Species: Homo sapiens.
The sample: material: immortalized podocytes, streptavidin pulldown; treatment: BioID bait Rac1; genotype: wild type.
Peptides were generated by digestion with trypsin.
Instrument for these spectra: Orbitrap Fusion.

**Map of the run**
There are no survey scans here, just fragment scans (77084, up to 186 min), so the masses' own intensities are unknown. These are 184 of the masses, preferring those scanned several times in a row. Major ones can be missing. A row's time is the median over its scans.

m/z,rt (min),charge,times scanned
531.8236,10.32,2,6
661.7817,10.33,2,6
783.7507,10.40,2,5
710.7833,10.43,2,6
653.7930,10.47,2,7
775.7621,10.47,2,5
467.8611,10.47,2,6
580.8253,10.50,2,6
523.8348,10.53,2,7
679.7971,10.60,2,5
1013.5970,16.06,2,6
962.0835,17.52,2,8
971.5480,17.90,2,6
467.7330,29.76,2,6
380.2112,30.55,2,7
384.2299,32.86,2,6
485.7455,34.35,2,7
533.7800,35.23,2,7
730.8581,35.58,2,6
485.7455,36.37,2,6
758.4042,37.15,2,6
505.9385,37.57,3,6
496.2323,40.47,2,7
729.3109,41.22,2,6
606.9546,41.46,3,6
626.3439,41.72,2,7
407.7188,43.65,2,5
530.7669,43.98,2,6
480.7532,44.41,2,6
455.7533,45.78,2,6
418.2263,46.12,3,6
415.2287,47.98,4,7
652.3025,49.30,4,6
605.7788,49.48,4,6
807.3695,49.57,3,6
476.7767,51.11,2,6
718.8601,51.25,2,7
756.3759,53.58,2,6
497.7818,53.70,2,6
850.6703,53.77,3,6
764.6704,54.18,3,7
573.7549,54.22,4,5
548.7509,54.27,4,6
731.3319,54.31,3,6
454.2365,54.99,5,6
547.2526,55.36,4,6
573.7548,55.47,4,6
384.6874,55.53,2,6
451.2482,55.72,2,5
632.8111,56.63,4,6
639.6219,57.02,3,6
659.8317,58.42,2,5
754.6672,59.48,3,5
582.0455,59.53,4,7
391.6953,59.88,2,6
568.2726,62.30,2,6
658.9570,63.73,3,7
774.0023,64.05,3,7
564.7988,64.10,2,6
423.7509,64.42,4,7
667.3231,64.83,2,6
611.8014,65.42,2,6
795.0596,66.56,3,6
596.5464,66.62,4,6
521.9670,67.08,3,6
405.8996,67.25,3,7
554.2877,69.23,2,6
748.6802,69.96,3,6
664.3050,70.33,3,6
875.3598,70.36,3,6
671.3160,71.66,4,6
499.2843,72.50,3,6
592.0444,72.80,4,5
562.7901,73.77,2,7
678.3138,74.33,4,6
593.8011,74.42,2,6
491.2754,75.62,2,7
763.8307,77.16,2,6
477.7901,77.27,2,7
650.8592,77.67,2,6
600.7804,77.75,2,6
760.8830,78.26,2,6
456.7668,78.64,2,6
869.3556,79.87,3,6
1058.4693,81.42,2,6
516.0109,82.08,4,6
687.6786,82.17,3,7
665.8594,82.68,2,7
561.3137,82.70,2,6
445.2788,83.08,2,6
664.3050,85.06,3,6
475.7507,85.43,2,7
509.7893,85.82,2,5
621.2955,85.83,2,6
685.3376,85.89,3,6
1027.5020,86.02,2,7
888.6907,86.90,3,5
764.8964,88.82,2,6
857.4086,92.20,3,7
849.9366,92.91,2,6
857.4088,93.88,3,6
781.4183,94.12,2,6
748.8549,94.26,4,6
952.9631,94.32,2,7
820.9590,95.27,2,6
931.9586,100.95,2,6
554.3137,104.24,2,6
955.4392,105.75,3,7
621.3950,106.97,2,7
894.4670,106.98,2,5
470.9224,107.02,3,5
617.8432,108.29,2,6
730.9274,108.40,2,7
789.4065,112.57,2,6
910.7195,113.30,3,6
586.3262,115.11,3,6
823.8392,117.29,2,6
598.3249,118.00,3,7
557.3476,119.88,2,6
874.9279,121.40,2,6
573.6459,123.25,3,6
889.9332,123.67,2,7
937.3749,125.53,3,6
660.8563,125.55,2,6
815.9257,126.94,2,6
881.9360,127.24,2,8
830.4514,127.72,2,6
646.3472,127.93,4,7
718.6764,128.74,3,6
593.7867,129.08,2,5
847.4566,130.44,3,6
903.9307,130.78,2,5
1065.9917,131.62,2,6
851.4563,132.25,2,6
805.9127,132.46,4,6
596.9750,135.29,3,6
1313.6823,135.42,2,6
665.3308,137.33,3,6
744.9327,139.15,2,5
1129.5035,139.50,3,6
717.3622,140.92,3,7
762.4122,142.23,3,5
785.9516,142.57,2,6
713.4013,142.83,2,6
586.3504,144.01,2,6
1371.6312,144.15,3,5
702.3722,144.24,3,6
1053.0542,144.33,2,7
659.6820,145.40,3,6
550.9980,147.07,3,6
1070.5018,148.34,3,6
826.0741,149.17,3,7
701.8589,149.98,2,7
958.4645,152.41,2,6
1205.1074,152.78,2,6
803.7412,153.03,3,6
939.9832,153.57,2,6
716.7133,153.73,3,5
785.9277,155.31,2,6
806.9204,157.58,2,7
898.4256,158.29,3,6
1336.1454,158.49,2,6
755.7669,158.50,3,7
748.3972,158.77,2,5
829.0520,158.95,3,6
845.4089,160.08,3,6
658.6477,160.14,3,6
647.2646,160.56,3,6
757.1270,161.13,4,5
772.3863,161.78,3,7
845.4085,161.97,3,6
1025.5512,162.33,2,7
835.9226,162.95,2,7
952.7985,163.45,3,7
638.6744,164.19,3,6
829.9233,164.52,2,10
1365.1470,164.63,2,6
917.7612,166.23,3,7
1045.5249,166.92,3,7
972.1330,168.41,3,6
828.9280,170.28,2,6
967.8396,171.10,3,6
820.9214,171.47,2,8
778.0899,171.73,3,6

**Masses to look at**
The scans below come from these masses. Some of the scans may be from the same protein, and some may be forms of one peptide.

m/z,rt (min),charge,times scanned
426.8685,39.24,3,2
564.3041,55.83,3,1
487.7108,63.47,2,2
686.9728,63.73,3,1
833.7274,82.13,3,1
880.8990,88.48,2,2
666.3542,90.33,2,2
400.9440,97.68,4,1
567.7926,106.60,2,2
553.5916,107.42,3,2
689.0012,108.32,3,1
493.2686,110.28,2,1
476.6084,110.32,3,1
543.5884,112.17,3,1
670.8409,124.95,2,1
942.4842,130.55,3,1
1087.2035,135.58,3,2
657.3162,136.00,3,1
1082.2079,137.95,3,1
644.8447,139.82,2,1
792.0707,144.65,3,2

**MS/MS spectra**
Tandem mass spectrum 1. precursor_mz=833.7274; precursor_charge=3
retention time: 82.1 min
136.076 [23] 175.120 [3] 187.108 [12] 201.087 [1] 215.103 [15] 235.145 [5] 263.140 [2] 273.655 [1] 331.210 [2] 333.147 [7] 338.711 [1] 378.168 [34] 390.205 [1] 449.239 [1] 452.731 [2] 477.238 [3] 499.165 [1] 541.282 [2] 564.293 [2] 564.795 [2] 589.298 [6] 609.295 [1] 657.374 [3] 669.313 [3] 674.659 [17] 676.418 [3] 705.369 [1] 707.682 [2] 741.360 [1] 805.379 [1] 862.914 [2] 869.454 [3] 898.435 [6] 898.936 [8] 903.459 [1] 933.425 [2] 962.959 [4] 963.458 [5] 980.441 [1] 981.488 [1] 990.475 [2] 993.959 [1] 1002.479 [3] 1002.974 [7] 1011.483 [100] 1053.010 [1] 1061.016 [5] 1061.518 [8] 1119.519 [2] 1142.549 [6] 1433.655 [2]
Ranked matches: unassigned

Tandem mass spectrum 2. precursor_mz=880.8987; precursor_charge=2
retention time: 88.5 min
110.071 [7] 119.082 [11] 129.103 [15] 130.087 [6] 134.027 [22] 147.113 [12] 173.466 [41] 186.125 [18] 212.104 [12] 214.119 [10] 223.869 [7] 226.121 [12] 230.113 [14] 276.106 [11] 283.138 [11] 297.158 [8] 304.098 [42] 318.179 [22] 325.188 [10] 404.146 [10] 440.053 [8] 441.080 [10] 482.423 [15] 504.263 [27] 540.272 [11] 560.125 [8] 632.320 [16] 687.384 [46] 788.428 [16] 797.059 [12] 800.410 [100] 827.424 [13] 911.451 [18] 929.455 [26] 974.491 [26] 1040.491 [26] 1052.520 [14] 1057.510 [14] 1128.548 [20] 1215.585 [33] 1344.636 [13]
Ranked matches: {"AAC[+58.0055]LESAQEPAGAWGNK": "very strong"}
From: Vigilin (HDLBP, Q00341)
Matched peaks: {"800.41": "y_8", "304.10": "b_3", "1215.59": "y_12", "504.26": "y_4", "929.46": "y_9", "1040.49": "y_10-NH3", "318.18": "y_3", "1128.55": "y_11", "911.45": "y_9-H2O", "632.32": "y_6", "129.10": "y_1-H2O", "1057.51": "y_10", "1344.64": "y_13", "226.12": "internal PAG", "147.11": "y_1", "276.11": "a_3", "297.16": "internal PAGA", "130.09": "y_1-NH3"}

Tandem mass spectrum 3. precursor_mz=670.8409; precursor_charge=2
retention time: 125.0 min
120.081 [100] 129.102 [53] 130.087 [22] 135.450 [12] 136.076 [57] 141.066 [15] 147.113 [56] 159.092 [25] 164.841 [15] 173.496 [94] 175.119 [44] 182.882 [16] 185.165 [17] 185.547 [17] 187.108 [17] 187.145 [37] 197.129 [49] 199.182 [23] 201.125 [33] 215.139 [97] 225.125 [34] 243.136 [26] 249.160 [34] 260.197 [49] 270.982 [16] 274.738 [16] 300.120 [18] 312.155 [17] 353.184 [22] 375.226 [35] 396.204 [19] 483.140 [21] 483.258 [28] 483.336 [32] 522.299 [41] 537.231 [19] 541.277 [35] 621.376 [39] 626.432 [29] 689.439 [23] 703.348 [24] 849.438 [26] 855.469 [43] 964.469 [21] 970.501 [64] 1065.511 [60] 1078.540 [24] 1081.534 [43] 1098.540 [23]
Ranked matches: {"ELQDSFVFDIK": "very strong"}
From: GRB2-associated-binding protein 2 (GAB2, Q9UQC2)
Matched peaks: {"120.08": "immonium F", "215.14": "a_2", "970.50": "y_8", "147.11": "y_1", "129.10": "y_1-H2O", "260.20": "y_2", "1081.53": "y_9-NH3", "855.47": "y_7", "522.30": "y_4", "621.38": "y_5", "541.28": "y_9-NH3++", "375.23": "y_3", "225.13": "b_2-H2O", "243.14": "b_2", "1098.54": "y_9", "353.18": "b_3-H2O", "130.09": "y_1-NH3"}

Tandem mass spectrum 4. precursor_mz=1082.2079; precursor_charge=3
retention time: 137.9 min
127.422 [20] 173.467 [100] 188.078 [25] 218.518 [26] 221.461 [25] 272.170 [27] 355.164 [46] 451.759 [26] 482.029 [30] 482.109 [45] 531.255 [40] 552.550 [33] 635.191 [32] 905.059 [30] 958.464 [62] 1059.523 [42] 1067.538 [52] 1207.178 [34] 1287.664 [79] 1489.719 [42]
Ranked matches: {"MQHLNPDPQLIPEQITTDITPEC[+58.0055]LVSPR isolated at M+1": "weak"}
From: Fermitin family homolog 2 (FERMT2, Q96AC1), if the peptide is right
Matched peaks: {"1287.66": "b_11", "958.46": "y_8", "355.16": "internal PEQ", "1059.52": "y_9", "1489.72": "y_13", "531.26": "b_9++", "272.17": "y_2"}

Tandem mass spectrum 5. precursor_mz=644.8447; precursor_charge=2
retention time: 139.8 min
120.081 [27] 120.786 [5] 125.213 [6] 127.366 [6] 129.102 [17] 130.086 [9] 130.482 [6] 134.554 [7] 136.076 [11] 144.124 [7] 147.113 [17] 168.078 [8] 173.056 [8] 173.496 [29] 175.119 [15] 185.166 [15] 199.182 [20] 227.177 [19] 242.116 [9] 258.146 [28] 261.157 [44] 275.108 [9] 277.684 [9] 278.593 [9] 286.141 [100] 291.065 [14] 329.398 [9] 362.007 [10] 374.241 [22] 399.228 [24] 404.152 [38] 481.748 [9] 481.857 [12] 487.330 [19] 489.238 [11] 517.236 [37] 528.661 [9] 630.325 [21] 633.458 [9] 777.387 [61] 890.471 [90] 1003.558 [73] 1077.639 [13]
Ranked matches: {"DGIILC[+58.0055]ELINK": "very strong"}
From: Calponin-3 (CNN3, Q15417)
Matched peaks: {"286.14": "b_3", "890.47": "y_7", "1003.56": "y_8", "777.39": "y_6", "261.16": "y_2", "404.15": "internal LC[+58.0055]E", "517.24": "internal ILC[+58.0055]E", "258.15": "a_3", "399.23": "b_4", "374.24": "y_3", "199.18": "internal II-CO", "227.18": "internal II", "487.33": "y_4", "129.10": "y_1-H2O", "147.11": "y_1", "291.07": "internal C[+58.0055]E", "275.11": "internal LC[+58.0055]", "130.09": "y_1-NH3", "173.06": "b_2"}

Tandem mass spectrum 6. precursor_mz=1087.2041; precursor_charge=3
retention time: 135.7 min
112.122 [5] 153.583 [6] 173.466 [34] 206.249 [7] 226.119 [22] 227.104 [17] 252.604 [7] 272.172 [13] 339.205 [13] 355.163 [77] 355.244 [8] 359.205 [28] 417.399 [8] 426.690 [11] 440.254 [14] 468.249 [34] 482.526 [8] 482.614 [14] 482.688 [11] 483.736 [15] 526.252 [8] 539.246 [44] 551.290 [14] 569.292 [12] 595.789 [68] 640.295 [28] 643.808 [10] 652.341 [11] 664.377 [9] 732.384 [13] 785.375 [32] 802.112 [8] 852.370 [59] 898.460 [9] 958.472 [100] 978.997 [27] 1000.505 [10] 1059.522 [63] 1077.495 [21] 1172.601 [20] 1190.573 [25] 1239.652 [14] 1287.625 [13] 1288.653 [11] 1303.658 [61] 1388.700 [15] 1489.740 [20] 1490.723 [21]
Ranked matches: {"M[+15.9949]QHLNPDPQLIPEQITTDITPEC[+58.0055]LVSPR": "very strong"}
From: Fermitin family homolog 2 (FERMT2, Q96AC1)
Matched peaks: {"958.47": "y_8", "355.16": "internal PEQ", "595.79": "b_10++", "1059.52": "y_9", "1303.66": "b_11", "852.37": "b_7", "539.25": "b_9++", "468.25": "internal IPEQ", "640.30": "b_5", "359.21": "y_3", "979.00": "y_17++", "1190.57": "b_10", "226.12": "internal PQ", "1077.50": "b_9", "1489.74": "y_13", "1172.60": "y_10", "227.10": "internal PE", "1388.70": "y_12", "1239.65": "b_11-CH4SO", "551.29": "internal PDPQL", "440.25": "y_4-H2O", "1287.63": "y_11", "732.38": "y_6", "339.21": "internal PQL", "272.17": "y_2", "426.69": "b_7++", "652.34": "b_11++", "643.81": "b_11-NH3++", "526.25": "b_4"}

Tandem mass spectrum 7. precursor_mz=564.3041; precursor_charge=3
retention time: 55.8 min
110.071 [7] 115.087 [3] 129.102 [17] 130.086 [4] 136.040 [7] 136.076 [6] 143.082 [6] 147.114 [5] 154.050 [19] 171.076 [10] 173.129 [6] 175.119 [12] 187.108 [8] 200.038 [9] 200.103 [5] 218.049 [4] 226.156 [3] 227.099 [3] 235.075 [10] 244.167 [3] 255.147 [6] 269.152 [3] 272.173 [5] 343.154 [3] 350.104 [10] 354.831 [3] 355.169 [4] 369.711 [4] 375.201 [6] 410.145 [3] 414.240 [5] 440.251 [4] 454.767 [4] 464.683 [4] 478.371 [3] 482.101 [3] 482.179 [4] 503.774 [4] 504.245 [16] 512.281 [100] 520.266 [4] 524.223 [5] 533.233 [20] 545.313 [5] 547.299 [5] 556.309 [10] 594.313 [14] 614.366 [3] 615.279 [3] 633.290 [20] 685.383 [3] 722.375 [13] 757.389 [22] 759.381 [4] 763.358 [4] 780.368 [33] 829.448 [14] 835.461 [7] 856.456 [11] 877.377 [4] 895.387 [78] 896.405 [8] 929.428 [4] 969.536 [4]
Ranked matches: {"RLSTSPDVIQGHQPR": "very strong"}
From: Ubiquitin-conjugating enzyme E2 J1 (UBE2J1, Q9Y385)
Matched peaks: {"757.39": "b_7", "594.31": "y_5", "722.38": "y_6", "175.12": "y_1", "856.46": "b_8", "110.07": "immonium H", "835.46": "y_7", "255.15": "y_2-NH3", "272.17": "y_2", "545.31": "b_5", "520.27": "y_4-NH3", "759.38": "y_14-NH3++", "969.54": "b_9", "269.15": "y_4++"}
Likely interfering peptide: SM[+15.9949]DFEEAER [z=2] - b_2 235.08, b_3 350.10, y_3 375.20, y_4 504.25, y_5 633.29, y_7 895.39

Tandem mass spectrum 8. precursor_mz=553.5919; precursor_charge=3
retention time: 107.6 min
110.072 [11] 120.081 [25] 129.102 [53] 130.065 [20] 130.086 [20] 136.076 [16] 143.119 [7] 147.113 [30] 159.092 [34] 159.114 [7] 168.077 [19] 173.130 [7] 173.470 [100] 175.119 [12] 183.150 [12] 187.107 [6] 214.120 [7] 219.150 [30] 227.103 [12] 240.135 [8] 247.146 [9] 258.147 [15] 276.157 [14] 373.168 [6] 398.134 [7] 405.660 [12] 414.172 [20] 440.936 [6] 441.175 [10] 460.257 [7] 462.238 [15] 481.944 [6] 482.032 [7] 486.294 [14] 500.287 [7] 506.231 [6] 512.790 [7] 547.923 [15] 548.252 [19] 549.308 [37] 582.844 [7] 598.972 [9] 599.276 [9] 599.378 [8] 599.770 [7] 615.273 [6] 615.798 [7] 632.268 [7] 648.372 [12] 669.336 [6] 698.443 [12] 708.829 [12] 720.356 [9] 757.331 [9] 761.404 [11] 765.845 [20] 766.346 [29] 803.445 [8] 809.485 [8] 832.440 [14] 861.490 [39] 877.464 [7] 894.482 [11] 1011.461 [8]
Ranked matches: not identified

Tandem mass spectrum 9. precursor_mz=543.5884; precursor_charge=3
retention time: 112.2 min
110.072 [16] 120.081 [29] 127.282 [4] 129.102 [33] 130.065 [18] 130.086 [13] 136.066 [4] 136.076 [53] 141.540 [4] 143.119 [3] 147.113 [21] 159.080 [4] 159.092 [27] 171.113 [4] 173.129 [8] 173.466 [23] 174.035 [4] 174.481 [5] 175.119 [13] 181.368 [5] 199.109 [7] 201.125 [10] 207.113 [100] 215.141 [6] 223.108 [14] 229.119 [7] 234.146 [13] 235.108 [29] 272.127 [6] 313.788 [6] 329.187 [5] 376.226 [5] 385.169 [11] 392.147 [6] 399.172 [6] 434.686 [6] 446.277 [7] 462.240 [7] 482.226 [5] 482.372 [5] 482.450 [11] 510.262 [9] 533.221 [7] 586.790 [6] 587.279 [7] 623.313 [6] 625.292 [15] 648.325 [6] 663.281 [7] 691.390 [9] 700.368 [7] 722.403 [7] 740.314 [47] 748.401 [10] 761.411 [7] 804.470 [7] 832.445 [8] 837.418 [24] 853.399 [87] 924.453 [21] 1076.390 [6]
Ranked matches: {"[+27.9949]-KDWSDHALWWEK": "weak", "K[+27.9949]DWSDHALWWEK": "very weak", "KDWS[+27.9949]DHALWWEK": "very weak"}
Positional isomers that this scan does not fully resolve.
From: Fermitin family homolog 2 (FERMT2, Q96AC1), if the peptide is right
Matched peaks (top candidate): {"129.10": "a_1", "159.09": "immonium W", "147.11": "y_1", "110.07": "immonium H", "223.11": "y_3-NH3++", "130.09": "y_1-NH3", "832.45": "y_6", "462.24": "y_3", "761.41": "y_5", "272.13": "b_2", "399.17": "b_6++", "648.33": "y_4", "434.69": "b_7++", "482.23": "b_8-H2O++"}

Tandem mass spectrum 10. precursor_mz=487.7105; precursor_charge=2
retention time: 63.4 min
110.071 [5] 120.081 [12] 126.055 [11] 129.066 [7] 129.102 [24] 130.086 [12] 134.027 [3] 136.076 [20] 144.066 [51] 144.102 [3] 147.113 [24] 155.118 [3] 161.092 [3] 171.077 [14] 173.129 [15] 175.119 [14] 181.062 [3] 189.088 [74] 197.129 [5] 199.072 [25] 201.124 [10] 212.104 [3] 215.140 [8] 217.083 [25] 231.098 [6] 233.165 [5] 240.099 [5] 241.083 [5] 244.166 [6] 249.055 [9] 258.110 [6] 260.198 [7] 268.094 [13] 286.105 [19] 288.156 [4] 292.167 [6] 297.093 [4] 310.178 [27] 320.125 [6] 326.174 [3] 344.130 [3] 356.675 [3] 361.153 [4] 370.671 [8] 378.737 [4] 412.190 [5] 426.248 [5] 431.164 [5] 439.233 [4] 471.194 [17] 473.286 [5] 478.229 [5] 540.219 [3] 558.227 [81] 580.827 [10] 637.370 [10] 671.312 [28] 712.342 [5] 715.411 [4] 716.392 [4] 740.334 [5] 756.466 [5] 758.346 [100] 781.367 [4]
Ranked matches: {"DTSISC[+58.0055]YK": "very strong"}
From: Fermitin family homolog 2 (FERMT2, Q96AC1)
Matched peaks: {"758.35": "y_6", "558.23": "y_4", "189.09": "a_2", "671.31": "y_5", "310.18": "y_2", "217.08": "b_2", "199.07": "b_2-H2O", "129.10": "y_1-H2O", "147.11": "y_1", "136.08": "immonium Y", "286.11": "b_3-H2O", "471.19": "y_3", "173.13": "internal SI-CO", "130.09": "y_1-NH3", "201.12": "internal SI", "249.06": "internal SC[+58.0055]", "370.67": "y_6-H2O++", "292.17": "y_2-H2O", "740.33": "y_6-H2O", "288.16": "internal SIS", "540.22": "y_4-H2O"}

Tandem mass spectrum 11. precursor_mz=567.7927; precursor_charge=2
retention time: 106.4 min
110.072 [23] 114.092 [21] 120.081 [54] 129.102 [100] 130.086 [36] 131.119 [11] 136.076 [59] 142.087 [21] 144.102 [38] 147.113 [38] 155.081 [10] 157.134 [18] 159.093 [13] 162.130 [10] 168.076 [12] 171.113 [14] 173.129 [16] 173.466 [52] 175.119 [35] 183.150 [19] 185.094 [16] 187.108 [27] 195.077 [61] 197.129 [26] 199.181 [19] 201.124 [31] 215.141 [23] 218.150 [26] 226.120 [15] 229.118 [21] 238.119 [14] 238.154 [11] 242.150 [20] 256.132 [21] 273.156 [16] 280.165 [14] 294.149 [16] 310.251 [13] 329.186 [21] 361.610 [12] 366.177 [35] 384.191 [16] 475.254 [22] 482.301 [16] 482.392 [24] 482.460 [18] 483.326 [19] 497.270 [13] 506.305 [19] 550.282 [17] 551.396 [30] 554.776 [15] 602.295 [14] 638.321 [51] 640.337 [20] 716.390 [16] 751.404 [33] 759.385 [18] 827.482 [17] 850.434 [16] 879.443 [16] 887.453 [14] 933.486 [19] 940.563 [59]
Ranked matches: {"[+27.9949]-INQLYEQAK": "strong"}
From: Fermitin family homolog 2 (FERMT2, Q96AC1)
Matched peaks: {"129.10": "y_1-H2O", "136.08": "immonium Y", "638.32": "y_5", "147.11": "y_1", "130.09": "y_1-NH3", "366.18": "b_3-H2O", "751.40": "y_6", "201.12": "y_2-NH3", "218.15": "y_2", "475.25": "y_4", "114.09": "a_1", "256.13": "b_2", "142.09": "b_1", "329.19": "y_3-NH3", "879.44": "y_7", "384.19": "b_3", "238.12": "b_2-H2O", "497.27": "b_4"}

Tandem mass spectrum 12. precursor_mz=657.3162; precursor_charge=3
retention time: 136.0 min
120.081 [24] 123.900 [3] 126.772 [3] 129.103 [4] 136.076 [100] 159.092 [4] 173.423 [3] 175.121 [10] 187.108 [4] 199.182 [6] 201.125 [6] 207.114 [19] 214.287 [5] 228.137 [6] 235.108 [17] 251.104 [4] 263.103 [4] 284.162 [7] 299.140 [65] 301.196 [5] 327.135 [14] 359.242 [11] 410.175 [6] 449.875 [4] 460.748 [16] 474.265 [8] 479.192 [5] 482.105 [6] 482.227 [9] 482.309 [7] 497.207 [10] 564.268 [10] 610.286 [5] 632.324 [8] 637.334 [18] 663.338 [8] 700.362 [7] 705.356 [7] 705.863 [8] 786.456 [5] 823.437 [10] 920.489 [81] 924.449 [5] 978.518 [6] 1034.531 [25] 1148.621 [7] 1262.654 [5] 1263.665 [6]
Ranked matches: {"YYSFFDLNPK[+58.0055]YDAIR": "moderate"}
From: Fermitin family homolog 2 (FERMT2, Q96AC1), if the peptide is right
Matched peaks: {"136.08": "immonium Y", "920.49": "y_7", "299.14": "a_2", "1034.53": "y_8", "120.08": "immonium F", "207.11": "internal SF-CO", "637.33": "y_5", "235.11": "internal SF", "460.75": "y_7++", "327.14": "b_2", "359.24": "y_3", "175.12": "y_1", "497.21": "internal SFFD", "823.44": "y_6", "474.27": "y_4", "705.86": "y_11++ 13C", "284.16": "internal PK[+58.0055]", "705.36": "y_11++", "228.14": "internal LN", "1263.67": "y_10 13C", "410.18": "internal FFD", "1262.65": "y_10", "251.10": "internal YS", "263.10": "internal FD"}

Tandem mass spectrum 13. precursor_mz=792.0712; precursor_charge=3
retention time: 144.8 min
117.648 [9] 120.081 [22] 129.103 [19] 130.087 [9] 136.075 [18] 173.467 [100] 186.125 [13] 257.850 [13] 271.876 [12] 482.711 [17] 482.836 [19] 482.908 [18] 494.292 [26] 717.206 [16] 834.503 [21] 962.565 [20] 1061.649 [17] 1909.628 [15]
Ranked matches: {"GKTM[+15.9949]ADSSYNLEVQNILSFLK": "strong"}
From: Fermitin family homolog 2 (FERMT2, Q96AC1)
Matched peaks: {"494.29": "y_4", "120.08": "immonium F", "834.50": "y_7", "962.57": "y_8", "129.10": "y_1-H2O", "136.08": "immonium Y", "1061.65": "y_9", "186.13": "b_2", "130.09": "y_1-NH3"}

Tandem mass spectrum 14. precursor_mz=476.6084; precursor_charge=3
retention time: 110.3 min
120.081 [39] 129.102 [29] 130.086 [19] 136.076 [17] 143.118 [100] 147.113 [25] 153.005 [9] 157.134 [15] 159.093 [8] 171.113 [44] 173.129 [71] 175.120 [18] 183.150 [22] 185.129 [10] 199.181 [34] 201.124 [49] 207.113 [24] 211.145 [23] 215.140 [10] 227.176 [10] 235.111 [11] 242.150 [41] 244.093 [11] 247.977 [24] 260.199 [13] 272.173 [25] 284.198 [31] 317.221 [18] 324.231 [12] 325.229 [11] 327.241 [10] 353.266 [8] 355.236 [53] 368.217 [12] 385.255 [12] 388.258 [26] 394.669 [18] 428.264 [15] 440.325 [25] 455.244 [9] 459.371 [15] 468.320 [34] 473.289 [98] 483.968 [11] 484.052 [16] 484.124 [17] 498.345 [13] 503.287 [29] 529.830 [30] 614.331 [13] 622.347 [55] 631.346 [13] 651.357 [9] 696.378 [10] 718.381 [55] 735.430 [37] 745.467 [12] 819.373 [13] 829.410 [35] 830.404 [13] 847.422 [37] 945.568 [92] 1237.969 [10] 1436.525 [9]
Ranked matches: {"ILGLAIESQDAGIK": "very strong"}
From: Synaptosomal-associated protein 23 (SNAP23, O00161)
Matched peaks: {"718.38": "y_7", "355.24": "internal LGLA", "242.15": "internal GLA", "847.42": "y_8", "829.41": "y_8-H2O", "468.32": "b_5", "199.18": "a_2", "284.20": "b_3", "503.29": "y_5", "129.10": "y_1-H2O", "388.26": "y_4", "440.33": "a_5", "147.11": "y_1", "130.09": "y_1-NH3", "317.22": "y_3", "830.40": "y_8-NH3", "631.35": "y_6", "260.20": "y_2", "244.09": "internal DAG", "227.18": "b_2"}

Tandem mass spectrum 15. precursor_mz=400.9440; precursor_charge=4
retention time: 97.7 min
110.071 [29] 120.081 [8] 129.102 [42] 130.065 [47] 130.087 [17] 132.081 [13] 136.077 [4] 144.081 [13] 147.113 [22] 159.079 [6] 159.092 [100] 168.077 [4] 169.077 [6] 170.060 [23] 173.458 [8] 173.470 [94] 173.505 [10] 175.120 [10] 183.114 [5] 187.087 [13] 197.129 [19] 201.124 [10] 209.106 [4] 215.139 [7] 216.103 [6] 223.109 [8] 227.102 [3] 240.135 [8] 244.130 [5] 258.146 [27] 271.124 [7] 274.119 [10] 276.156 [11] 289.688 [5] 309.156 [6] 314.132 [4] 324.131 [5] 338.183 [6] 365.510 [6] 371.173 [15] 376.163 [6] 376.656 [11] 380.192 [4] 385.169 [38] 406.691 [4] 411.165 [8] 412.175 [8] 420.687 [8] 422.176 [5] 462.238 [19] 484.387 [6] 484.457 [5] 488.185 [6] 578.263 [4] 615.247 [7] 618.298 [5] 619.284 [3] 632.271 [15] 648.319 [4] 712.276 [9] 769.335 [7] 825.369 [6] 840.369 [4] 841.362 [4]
Ranked matches: {"KDWSDHALWWEK": "very strong"}
From: Fermitin family homolog 2 (FERMT2, Q96AC1)
Matched peaks: {"159.09": "immonium W", "129.10": "y_1-H2O", "385.17": "b_6++", "110.07": "immonium H", "258.15": "y_2-H2O", "147.11": "y_1", "462.24": "y_3", "130.09": "y_1-NH3", "632.27": "b_5", "376.66": "b_6-NH3++", "276.16": "y_2", "274.12": "internal WS", "420.69": "b_7++", "223.11": "y_3-NH3++", "412.18": "b_7-NH3++", "411.17": "internal SDHA", "615.25": "b_5-NH3", "769.34": "b_6", "376.16": "b_6-H2O++", "244.13": "b_2", "324.13": "internal DHA", "840.37": "b_7", "648.32": "y_4", "209.11": "internal HA", "227.10": "b_2-NH3"}

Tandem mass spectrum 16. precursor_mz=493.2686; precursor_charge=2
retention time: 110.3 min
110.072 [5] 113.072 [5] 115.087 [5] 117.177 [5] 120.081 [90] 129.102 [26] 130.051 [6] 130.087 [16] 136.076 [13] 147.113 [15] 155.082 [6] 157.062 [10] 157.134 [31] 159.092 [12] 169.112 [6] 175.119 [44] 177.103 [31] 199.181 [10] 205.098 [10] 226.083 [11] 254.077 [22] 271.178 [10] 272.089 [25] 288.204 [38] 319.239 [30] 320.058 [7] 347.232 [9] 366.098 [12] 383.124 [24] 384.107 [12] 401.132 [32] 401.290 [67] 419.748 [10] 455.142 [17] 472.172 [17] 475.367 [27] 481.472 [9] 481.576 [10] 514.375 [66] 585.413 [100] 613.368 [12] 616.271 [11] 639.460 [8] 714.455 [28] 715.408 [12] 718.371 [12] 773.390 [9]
Ranked matches: {"[+27.9949]-ENEALLLR": "strong"}
From: Fermitin family homolog 2 (FERMT2, Q96AC1)
Matched peaks: {"585.41": "y_5", "401.29": "y_3", "514.38": "y_4", "175.12": "y_1", "288.20": "y_2", "401.13": "b_3", "714.46": "y_6", "272.09": "b_2", "383.12": "b_3-H2O", "254.08": "b_2-H2O", "472.17": "b_4", "455.14": "b_4-NH3", "384.11": "b_3-NH3", "271.18": "y_2-NH3", "130.05": "a_1"}

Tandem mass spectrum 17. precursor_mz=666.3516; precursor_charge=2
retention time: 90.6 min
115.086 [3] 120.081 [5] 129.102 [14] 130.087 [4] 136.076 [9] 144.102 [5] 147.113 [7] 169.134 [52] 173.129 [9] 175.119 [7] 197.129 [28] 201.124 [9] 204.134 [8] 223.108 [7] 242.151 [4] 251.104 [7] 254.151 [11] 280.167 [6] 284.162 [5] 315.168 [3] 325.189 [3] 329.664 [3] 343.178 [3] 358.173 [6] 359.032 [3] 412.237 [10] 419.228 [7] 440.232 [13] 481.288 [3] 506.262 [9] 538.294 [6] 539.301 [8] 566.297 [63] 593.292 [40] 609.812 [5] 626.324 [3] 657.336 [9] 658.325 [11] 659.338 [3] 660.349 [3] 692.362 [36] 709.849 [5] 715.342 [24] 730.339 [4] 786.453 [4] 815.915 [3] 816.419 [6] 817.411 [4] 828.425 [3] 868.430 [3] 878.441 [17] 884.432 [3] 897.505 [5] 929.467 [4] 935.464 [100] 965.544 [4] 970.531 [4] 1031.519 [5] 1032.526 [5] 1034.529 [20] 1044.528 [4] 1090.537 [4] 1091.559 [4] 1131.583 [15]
Ranked matches: {"LSPVGWVSSSQGK": "very strong"}
From: Cdc42 effector protein 1 (CDC42EP1, Q00587)
Matched peaks: {"935.46": "y_9", "566.30": "y_11++", "169.13": "internal PV-CO", "593.29": "y_6", "692.36": "y_7", "197.13": "internal PV", "1034.53": "y_10", "878.44": "y_8", "1131.58": "y_11", "129.10": "y_1-H2O", "440.23": "internal PVGW", "254.15": "internal PVG", "173.13": "a_2", "201.12": "b_2", "506.26": "y_5", "204.13": "y_2", "539.30": "internal PVGWV", "419.23": "y_4", "147.11": "y_1", "280.17": "b_3-H2O", "609.81": "y_12++", "284.16": "internal SPV", "130.09": "y_1-NH3", "343.18": "internal VGW", "315.17": "y_3-NH3"}

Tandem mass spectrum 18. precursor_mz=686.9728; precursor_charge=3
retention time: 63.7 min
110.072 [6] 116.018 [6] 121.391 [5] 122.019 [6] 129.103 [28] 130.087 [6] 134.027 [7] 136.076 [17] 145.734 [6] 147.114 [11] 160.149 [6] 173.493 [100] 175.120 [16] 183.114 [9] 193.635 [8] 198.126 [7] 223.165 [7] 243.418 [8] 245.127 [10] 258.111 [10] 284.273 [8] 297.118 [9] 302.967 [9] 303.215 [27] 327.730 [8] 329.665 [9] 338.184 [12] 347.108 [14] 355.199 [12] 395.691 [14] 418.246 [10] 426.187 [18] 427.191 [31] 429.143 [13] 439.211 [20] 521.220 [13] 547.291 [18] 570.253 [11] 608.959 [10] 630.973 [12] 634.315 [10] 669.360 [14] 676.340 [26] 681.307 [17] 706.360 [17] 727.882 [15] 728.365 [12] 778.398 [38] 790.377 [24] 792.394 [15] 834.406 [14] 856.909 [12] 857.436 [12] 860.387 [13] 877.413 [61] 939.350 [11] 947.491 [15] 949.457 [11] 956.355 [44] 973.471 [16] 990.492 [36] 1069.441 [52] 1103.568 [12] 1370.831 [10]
Ranked matches: {"C[+58.0055]GQEEHDVLLSNEEDRK": "very strong"}
From: Testin (TES, Q9UGI8)
Matched peaks: {"877.41": "y_7", "1069.44": "b_9", "956.36": "b_8", "990.49": "y_8", "129.10": "y_1-H2O", "303.22": "y_2", "676.34": "y_5", "790.38": "y_6", "439.21": "y_7++", "547.29": "y_4", "681.31": "parent-NH3+++", "973.47": "y_8-NH3", "792.39": "y_13++", "727.88": "y_12++", "395.69": "y_6++", "347.11": "b_3", "860.39": "y_7-NH3", "429.14": "b_7++", "856.91": "y_14++", "1103.57": "y_9", "147.11": "y_1", "949.46": "y_16++", "418.25": "y_3", "258.11": "internal QE", "329.67": "y_5-H2O++", "134.03": "a_1", "110.07": "immonium H", "130.09": "y_1-NH3"}

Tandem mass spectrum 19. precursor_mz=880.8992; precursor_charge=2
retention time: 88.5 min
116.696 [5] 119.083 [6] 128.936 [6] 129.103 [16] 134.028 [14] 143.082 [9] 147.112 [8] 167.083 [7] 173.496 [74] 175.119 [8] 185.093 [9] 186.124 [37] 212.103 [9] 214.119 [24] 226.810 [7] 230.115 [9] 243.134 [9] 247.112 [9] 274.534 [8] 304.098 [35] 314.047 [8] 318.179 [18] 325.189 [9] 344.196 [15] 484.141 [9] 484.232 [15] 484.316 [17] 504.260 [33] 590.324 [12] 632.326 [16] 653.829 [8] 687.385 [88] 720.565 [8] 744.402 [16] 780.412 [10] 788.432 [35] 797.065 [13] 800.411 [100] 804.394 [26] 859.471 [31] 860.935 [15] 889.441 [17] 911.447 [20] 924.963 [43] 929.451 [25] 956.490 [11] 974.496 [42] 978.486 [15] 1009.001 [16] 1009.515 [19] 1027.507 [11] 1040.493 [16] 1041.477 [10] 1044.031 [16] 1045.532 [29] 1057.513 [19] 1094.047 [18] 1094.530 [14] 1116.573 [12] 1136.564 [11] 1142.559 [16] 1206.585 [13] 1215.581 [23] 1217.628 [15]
Same precursor as scan 2 and at about the same time. The peaks in common include that scan's b_3, y_1, y_3, y_4, y_8, y_9, y_10 and y_12.
Ranked matches: {"AAC[+58.0055]LESAQEPAGAWGNK": "very strong"}
From: Vigilin (HDLBP, Q00341)
Matched peaks: {"800.41": "y_8", "304.10": "b_3", "504.26": "y_4", "929.45": "y_9", "1215.58": "y_12", "911.45": "y_9-H2O", "1057.51": "y_10", "318.18": "y_3", "129.10": "y_1-H2O", "1040.49": "y_10-NH3", "143.08": "b_2", "147.11": "y_1"}
Likely interfering peptide: NVLSDSRPAMAPGSSHLGAPASTTTAADATPSGSLAR [z=4] - y_1 175.12, b_2 214.12, y_7 687.39, y_8 788.43, y_9 859.47, y_10 974.50, y_11 1045.53, y_12 1116.57

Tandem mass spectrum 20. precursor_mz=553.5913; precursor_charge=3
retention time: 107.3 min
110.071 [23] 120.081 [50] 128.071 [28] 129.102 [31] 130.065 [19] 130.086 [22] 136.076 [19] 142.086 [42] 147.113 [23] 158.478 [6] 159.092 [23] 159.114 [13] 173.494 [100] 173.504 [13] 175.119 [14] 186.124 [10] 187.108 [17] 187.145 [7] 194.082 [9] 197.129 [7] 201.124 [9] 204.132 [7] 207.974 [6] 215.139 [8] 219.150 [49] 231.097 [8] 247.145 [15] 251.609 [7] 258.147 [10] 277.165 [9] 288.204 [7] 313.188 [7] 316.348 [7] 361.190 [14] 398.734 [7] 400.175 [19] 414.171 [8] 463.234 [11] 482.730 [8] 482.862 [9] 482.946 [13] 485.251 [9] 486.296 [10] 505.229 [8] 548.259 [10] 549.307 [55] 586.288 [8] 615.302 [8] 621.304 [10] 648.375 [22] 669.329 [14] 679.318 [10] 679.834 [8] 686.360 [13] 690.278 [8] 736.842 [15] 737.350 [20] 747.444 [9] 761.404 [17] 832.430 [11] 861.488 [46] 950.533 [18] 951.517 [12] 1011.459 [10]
Relative to scan 15, the neutral mass is about 58.01 Da heavier. Recurring here: that scan's y_1. Shifted by that mass, divided by the ion's charge: scan 15's b_5 to 690.28, b_6++ to 414.17.
Ranked matches: {"K[+58.0055]DWSDHALWWEK": "moderate"}
From: Fermitin family homolog 2 (FERMT2, Q96AC1), if the peptide is right
Matched peaks: {"129.10": "y_1-H2O", "147.11": "y_1", "110.07": "immonium H", "159.09": "immonium W", "130.09": "y_1-NH3", "737.35": "y_11++ 13C", "761.40": "y_5", "736.84": "y_11++", "159.11": "a_1", "832.43": "y_6", "679.32": "y_10++", "1011.46": "b_8", "258.15": "y_2-H2O", "485.25": "y_7++", "414.17": "b_6++", "586.29": "y_9++", "690.28": "b_5"}

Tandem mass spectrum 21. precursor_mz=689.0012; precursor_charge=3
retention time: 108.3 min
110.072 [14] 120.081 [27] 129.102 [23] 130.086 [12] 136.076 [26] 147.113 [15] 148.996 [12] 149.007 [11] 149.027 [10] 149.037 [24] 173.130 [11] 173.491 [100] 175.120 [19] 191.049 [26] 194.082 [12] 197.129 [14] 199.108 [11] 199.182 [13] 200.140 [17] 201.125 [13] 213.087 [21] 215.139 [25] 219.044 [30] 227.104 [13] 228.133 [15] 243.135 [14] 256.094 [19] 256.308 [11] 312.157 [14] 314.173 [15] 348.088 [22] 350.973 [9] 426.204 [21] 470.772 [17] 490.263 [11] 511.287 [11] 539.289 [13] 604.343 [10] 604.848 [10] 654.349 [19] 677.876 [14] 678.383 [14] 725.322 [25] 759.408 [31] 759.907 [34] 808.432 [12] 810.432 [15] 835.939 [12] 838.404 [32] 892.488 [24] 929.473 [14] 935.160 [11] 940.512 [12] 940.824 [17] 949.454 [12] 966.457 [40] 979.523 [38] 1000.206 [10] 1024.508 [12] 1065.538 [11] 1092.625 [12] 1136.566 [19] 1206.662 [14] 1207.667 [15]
Ranked matches: {"GC[+58.0055]EVTPDVNISGQK[+58.0055]FNIK": "very weak"}
From: Fermitin family homolog 2 (FERMT2, Q96AC1), if the peptide is right
Matched peaks: {"979.52": "y_8", "759.91": "y_13++ 13C", "759.41": "y_13++", "219.04": "b_2", "120.08": "immonium F", "191.05": "a_2", "892.49": "y_7", "129.10": "y_1-H2O", "348.09": "b_3", "147.11": "y_1", "1207.67": "y_10 13C", "1206.66": "y_10", "312.16": "internal PDV", "1092.63": "y_9", "130.09": "y_1-NH3", "490.26": "y_8++"}

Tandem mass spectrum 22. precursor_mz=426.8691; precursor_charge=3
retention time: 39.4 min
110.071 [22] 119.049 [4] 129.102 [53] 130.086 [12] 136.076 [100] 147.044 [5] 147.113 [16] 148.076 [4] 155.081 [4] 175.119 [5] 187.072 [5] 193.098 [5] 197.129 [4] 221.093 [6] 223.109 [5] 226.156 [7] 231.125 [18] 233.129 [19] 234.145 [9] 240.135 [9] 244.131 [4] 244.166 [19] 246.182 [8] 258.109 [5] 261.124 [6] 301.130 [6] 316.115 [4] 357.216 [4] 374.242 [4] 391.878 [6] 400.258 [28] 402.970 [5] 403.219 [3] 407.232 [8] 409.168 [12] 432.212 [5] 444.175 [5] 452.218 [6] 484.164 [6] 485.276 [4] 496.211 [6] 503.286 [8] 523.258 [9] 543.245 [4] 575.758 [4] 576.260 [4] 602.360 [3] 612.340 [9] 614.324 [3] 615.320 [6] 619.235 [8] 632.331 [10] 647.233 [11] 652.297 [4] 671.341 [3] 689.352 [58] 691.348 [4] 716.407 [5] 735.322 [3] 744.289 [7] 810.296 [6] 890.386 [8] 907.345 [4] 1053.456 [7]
Ranked matches: {"KPYC[+58.0055]NAHYPK": "very strong"}
From: LIM and SH3 domain protein 1 (LASP1, Q14847) (or a close relative)
Matched peaks: {"136.08": "immonium Y", "129.10": "y_1-H2O", "110.07": "immonium H", "244.17": "y_2", "147.11": "y_1", "130.09": "y_1-NH3", "890.39": "y_7", "407.23": "y_3", "226.16": "b_2", "1053.46": "y_8", "615.32": "y_5", "484.16": "internal C[+58.0055]NAH", "576.26": "y_9++ 13C", "575.76": "y_9++", "735.32": "b_6"}

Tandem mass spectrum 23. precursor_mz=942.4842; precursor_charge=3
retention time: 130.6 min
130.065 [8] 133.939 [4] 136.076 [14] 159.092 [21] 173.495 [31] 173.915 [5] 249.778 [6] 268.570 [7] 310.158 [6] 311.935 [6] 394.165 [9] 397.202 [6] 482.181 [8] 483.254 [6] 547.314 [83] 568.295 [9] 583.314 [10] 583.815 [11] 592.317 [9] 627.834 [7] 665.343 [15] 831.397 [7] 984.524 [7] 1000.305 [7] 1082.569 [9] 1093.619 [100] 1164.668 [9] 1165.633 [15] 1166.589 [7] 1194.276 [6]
Ranked matches: {"K[+226.0776]NVSINTVTYEWAPPVQNQALAR": "weak"}
From: Testin (TES, Q9UGI8), if the peptide is right
Matched peaks: {"1093.62": "y_10", "547.31": "y_10++", "159.09": "immonium W", "665.34": "b_10-NH3++", "1165.63": "b_9-H2O", "136.08": "immonium Y", "583.82": "b_9-H2O++ 13C", "583.31": "b_9-H2O++", "1082.57": "b_8", "394.17": "internal TYE", "1164.67": "y_11", "568.30": "b_3", "592.32": "b_9++", "831.40": "b_12++", "1166.59": "b_9-NH3", "483.25": "b_7-H2O++"}

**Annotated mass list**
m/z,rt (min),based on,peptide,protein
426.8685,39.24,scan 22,KPYC[+58.0055]NAHYPK,LASP1 (or a close relative)
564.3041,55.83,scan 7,RLSTSPDVIQGHQPR,UBE2J1
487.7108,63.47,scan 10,DTSISC[+58.0055]YK,FERMT2
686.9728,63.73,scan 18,C[+58.0055]GQEEHDVLLSNEEDRK,TES
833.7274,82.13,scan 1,unknown,-
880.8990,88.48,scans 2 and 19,AAC[+58.0055]LESAQEPAGAWGNK,HDLBP
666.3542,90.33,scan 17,LSPVGWVSSSQGK,CDC42EP1
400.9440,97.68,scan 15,KDWSDHALWWEK,FERMT2
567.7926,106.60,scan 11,[+27.9949]-INQLYEQAK,FERMT2
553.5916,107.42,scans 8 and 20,K[+58.0055]DWSDHALWWEK (uncertain),"FERMT2, if the peptide is right"
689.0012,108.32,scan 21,GC[+58.0055]EVTPDVNISGQK[+58.0055]FNIK (only a guess),"FERMT2, if the peptide is right"
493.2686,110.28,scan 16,[+27.9949]-ENEALLLR,FERMT2
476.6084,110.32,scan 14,ILGLAIESQDAGIK,SNAP23
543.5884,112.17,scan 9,[+27.9949]-KDWSDHALWWEK (only a guess),"FERMT2, if the peptide is right"
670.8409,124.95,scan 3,ELQDSFVFDIK,GAB2
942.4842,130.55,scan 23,K[+226.0776]NVSINTVTYEWAPPVQNQALAR (only a guess),"TES, if the peptide is right"
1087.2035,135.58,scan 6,M[+15.9949]QHLNPDPQLIPEQITTDITPEC[+58.0055]LVSPR,FERMT2
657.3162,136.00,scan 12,YYSFFDLNPK[+58.0055]YDAIR (uncertain),"FERMT2, if the peptide is right"
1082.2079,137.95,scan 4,MQHLNPDPQLIPEQITTDITPEC[+58.0055]LVSPR isolated at M+1 (uncertain),"FERMT2, if the peptide is right"
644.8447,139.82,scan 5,DGIILC[+58.0055]ELINK,CNN3
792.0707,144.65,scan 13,GKTM[+15.9949]ADSSYNLEVQNILSFLK,FERMT2

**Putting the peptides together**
- Scans 6, 10, 11, 13, 15 and 16: 6 peptides of Fermitin family homolog 2 (FERMT2, Q96AC1). These scans cover residues 56-67, 266-273, 291-299, 401-408 and 477-525 of its 680 residues. Scans 4, 9, 12, 20 and 21 may belong here too.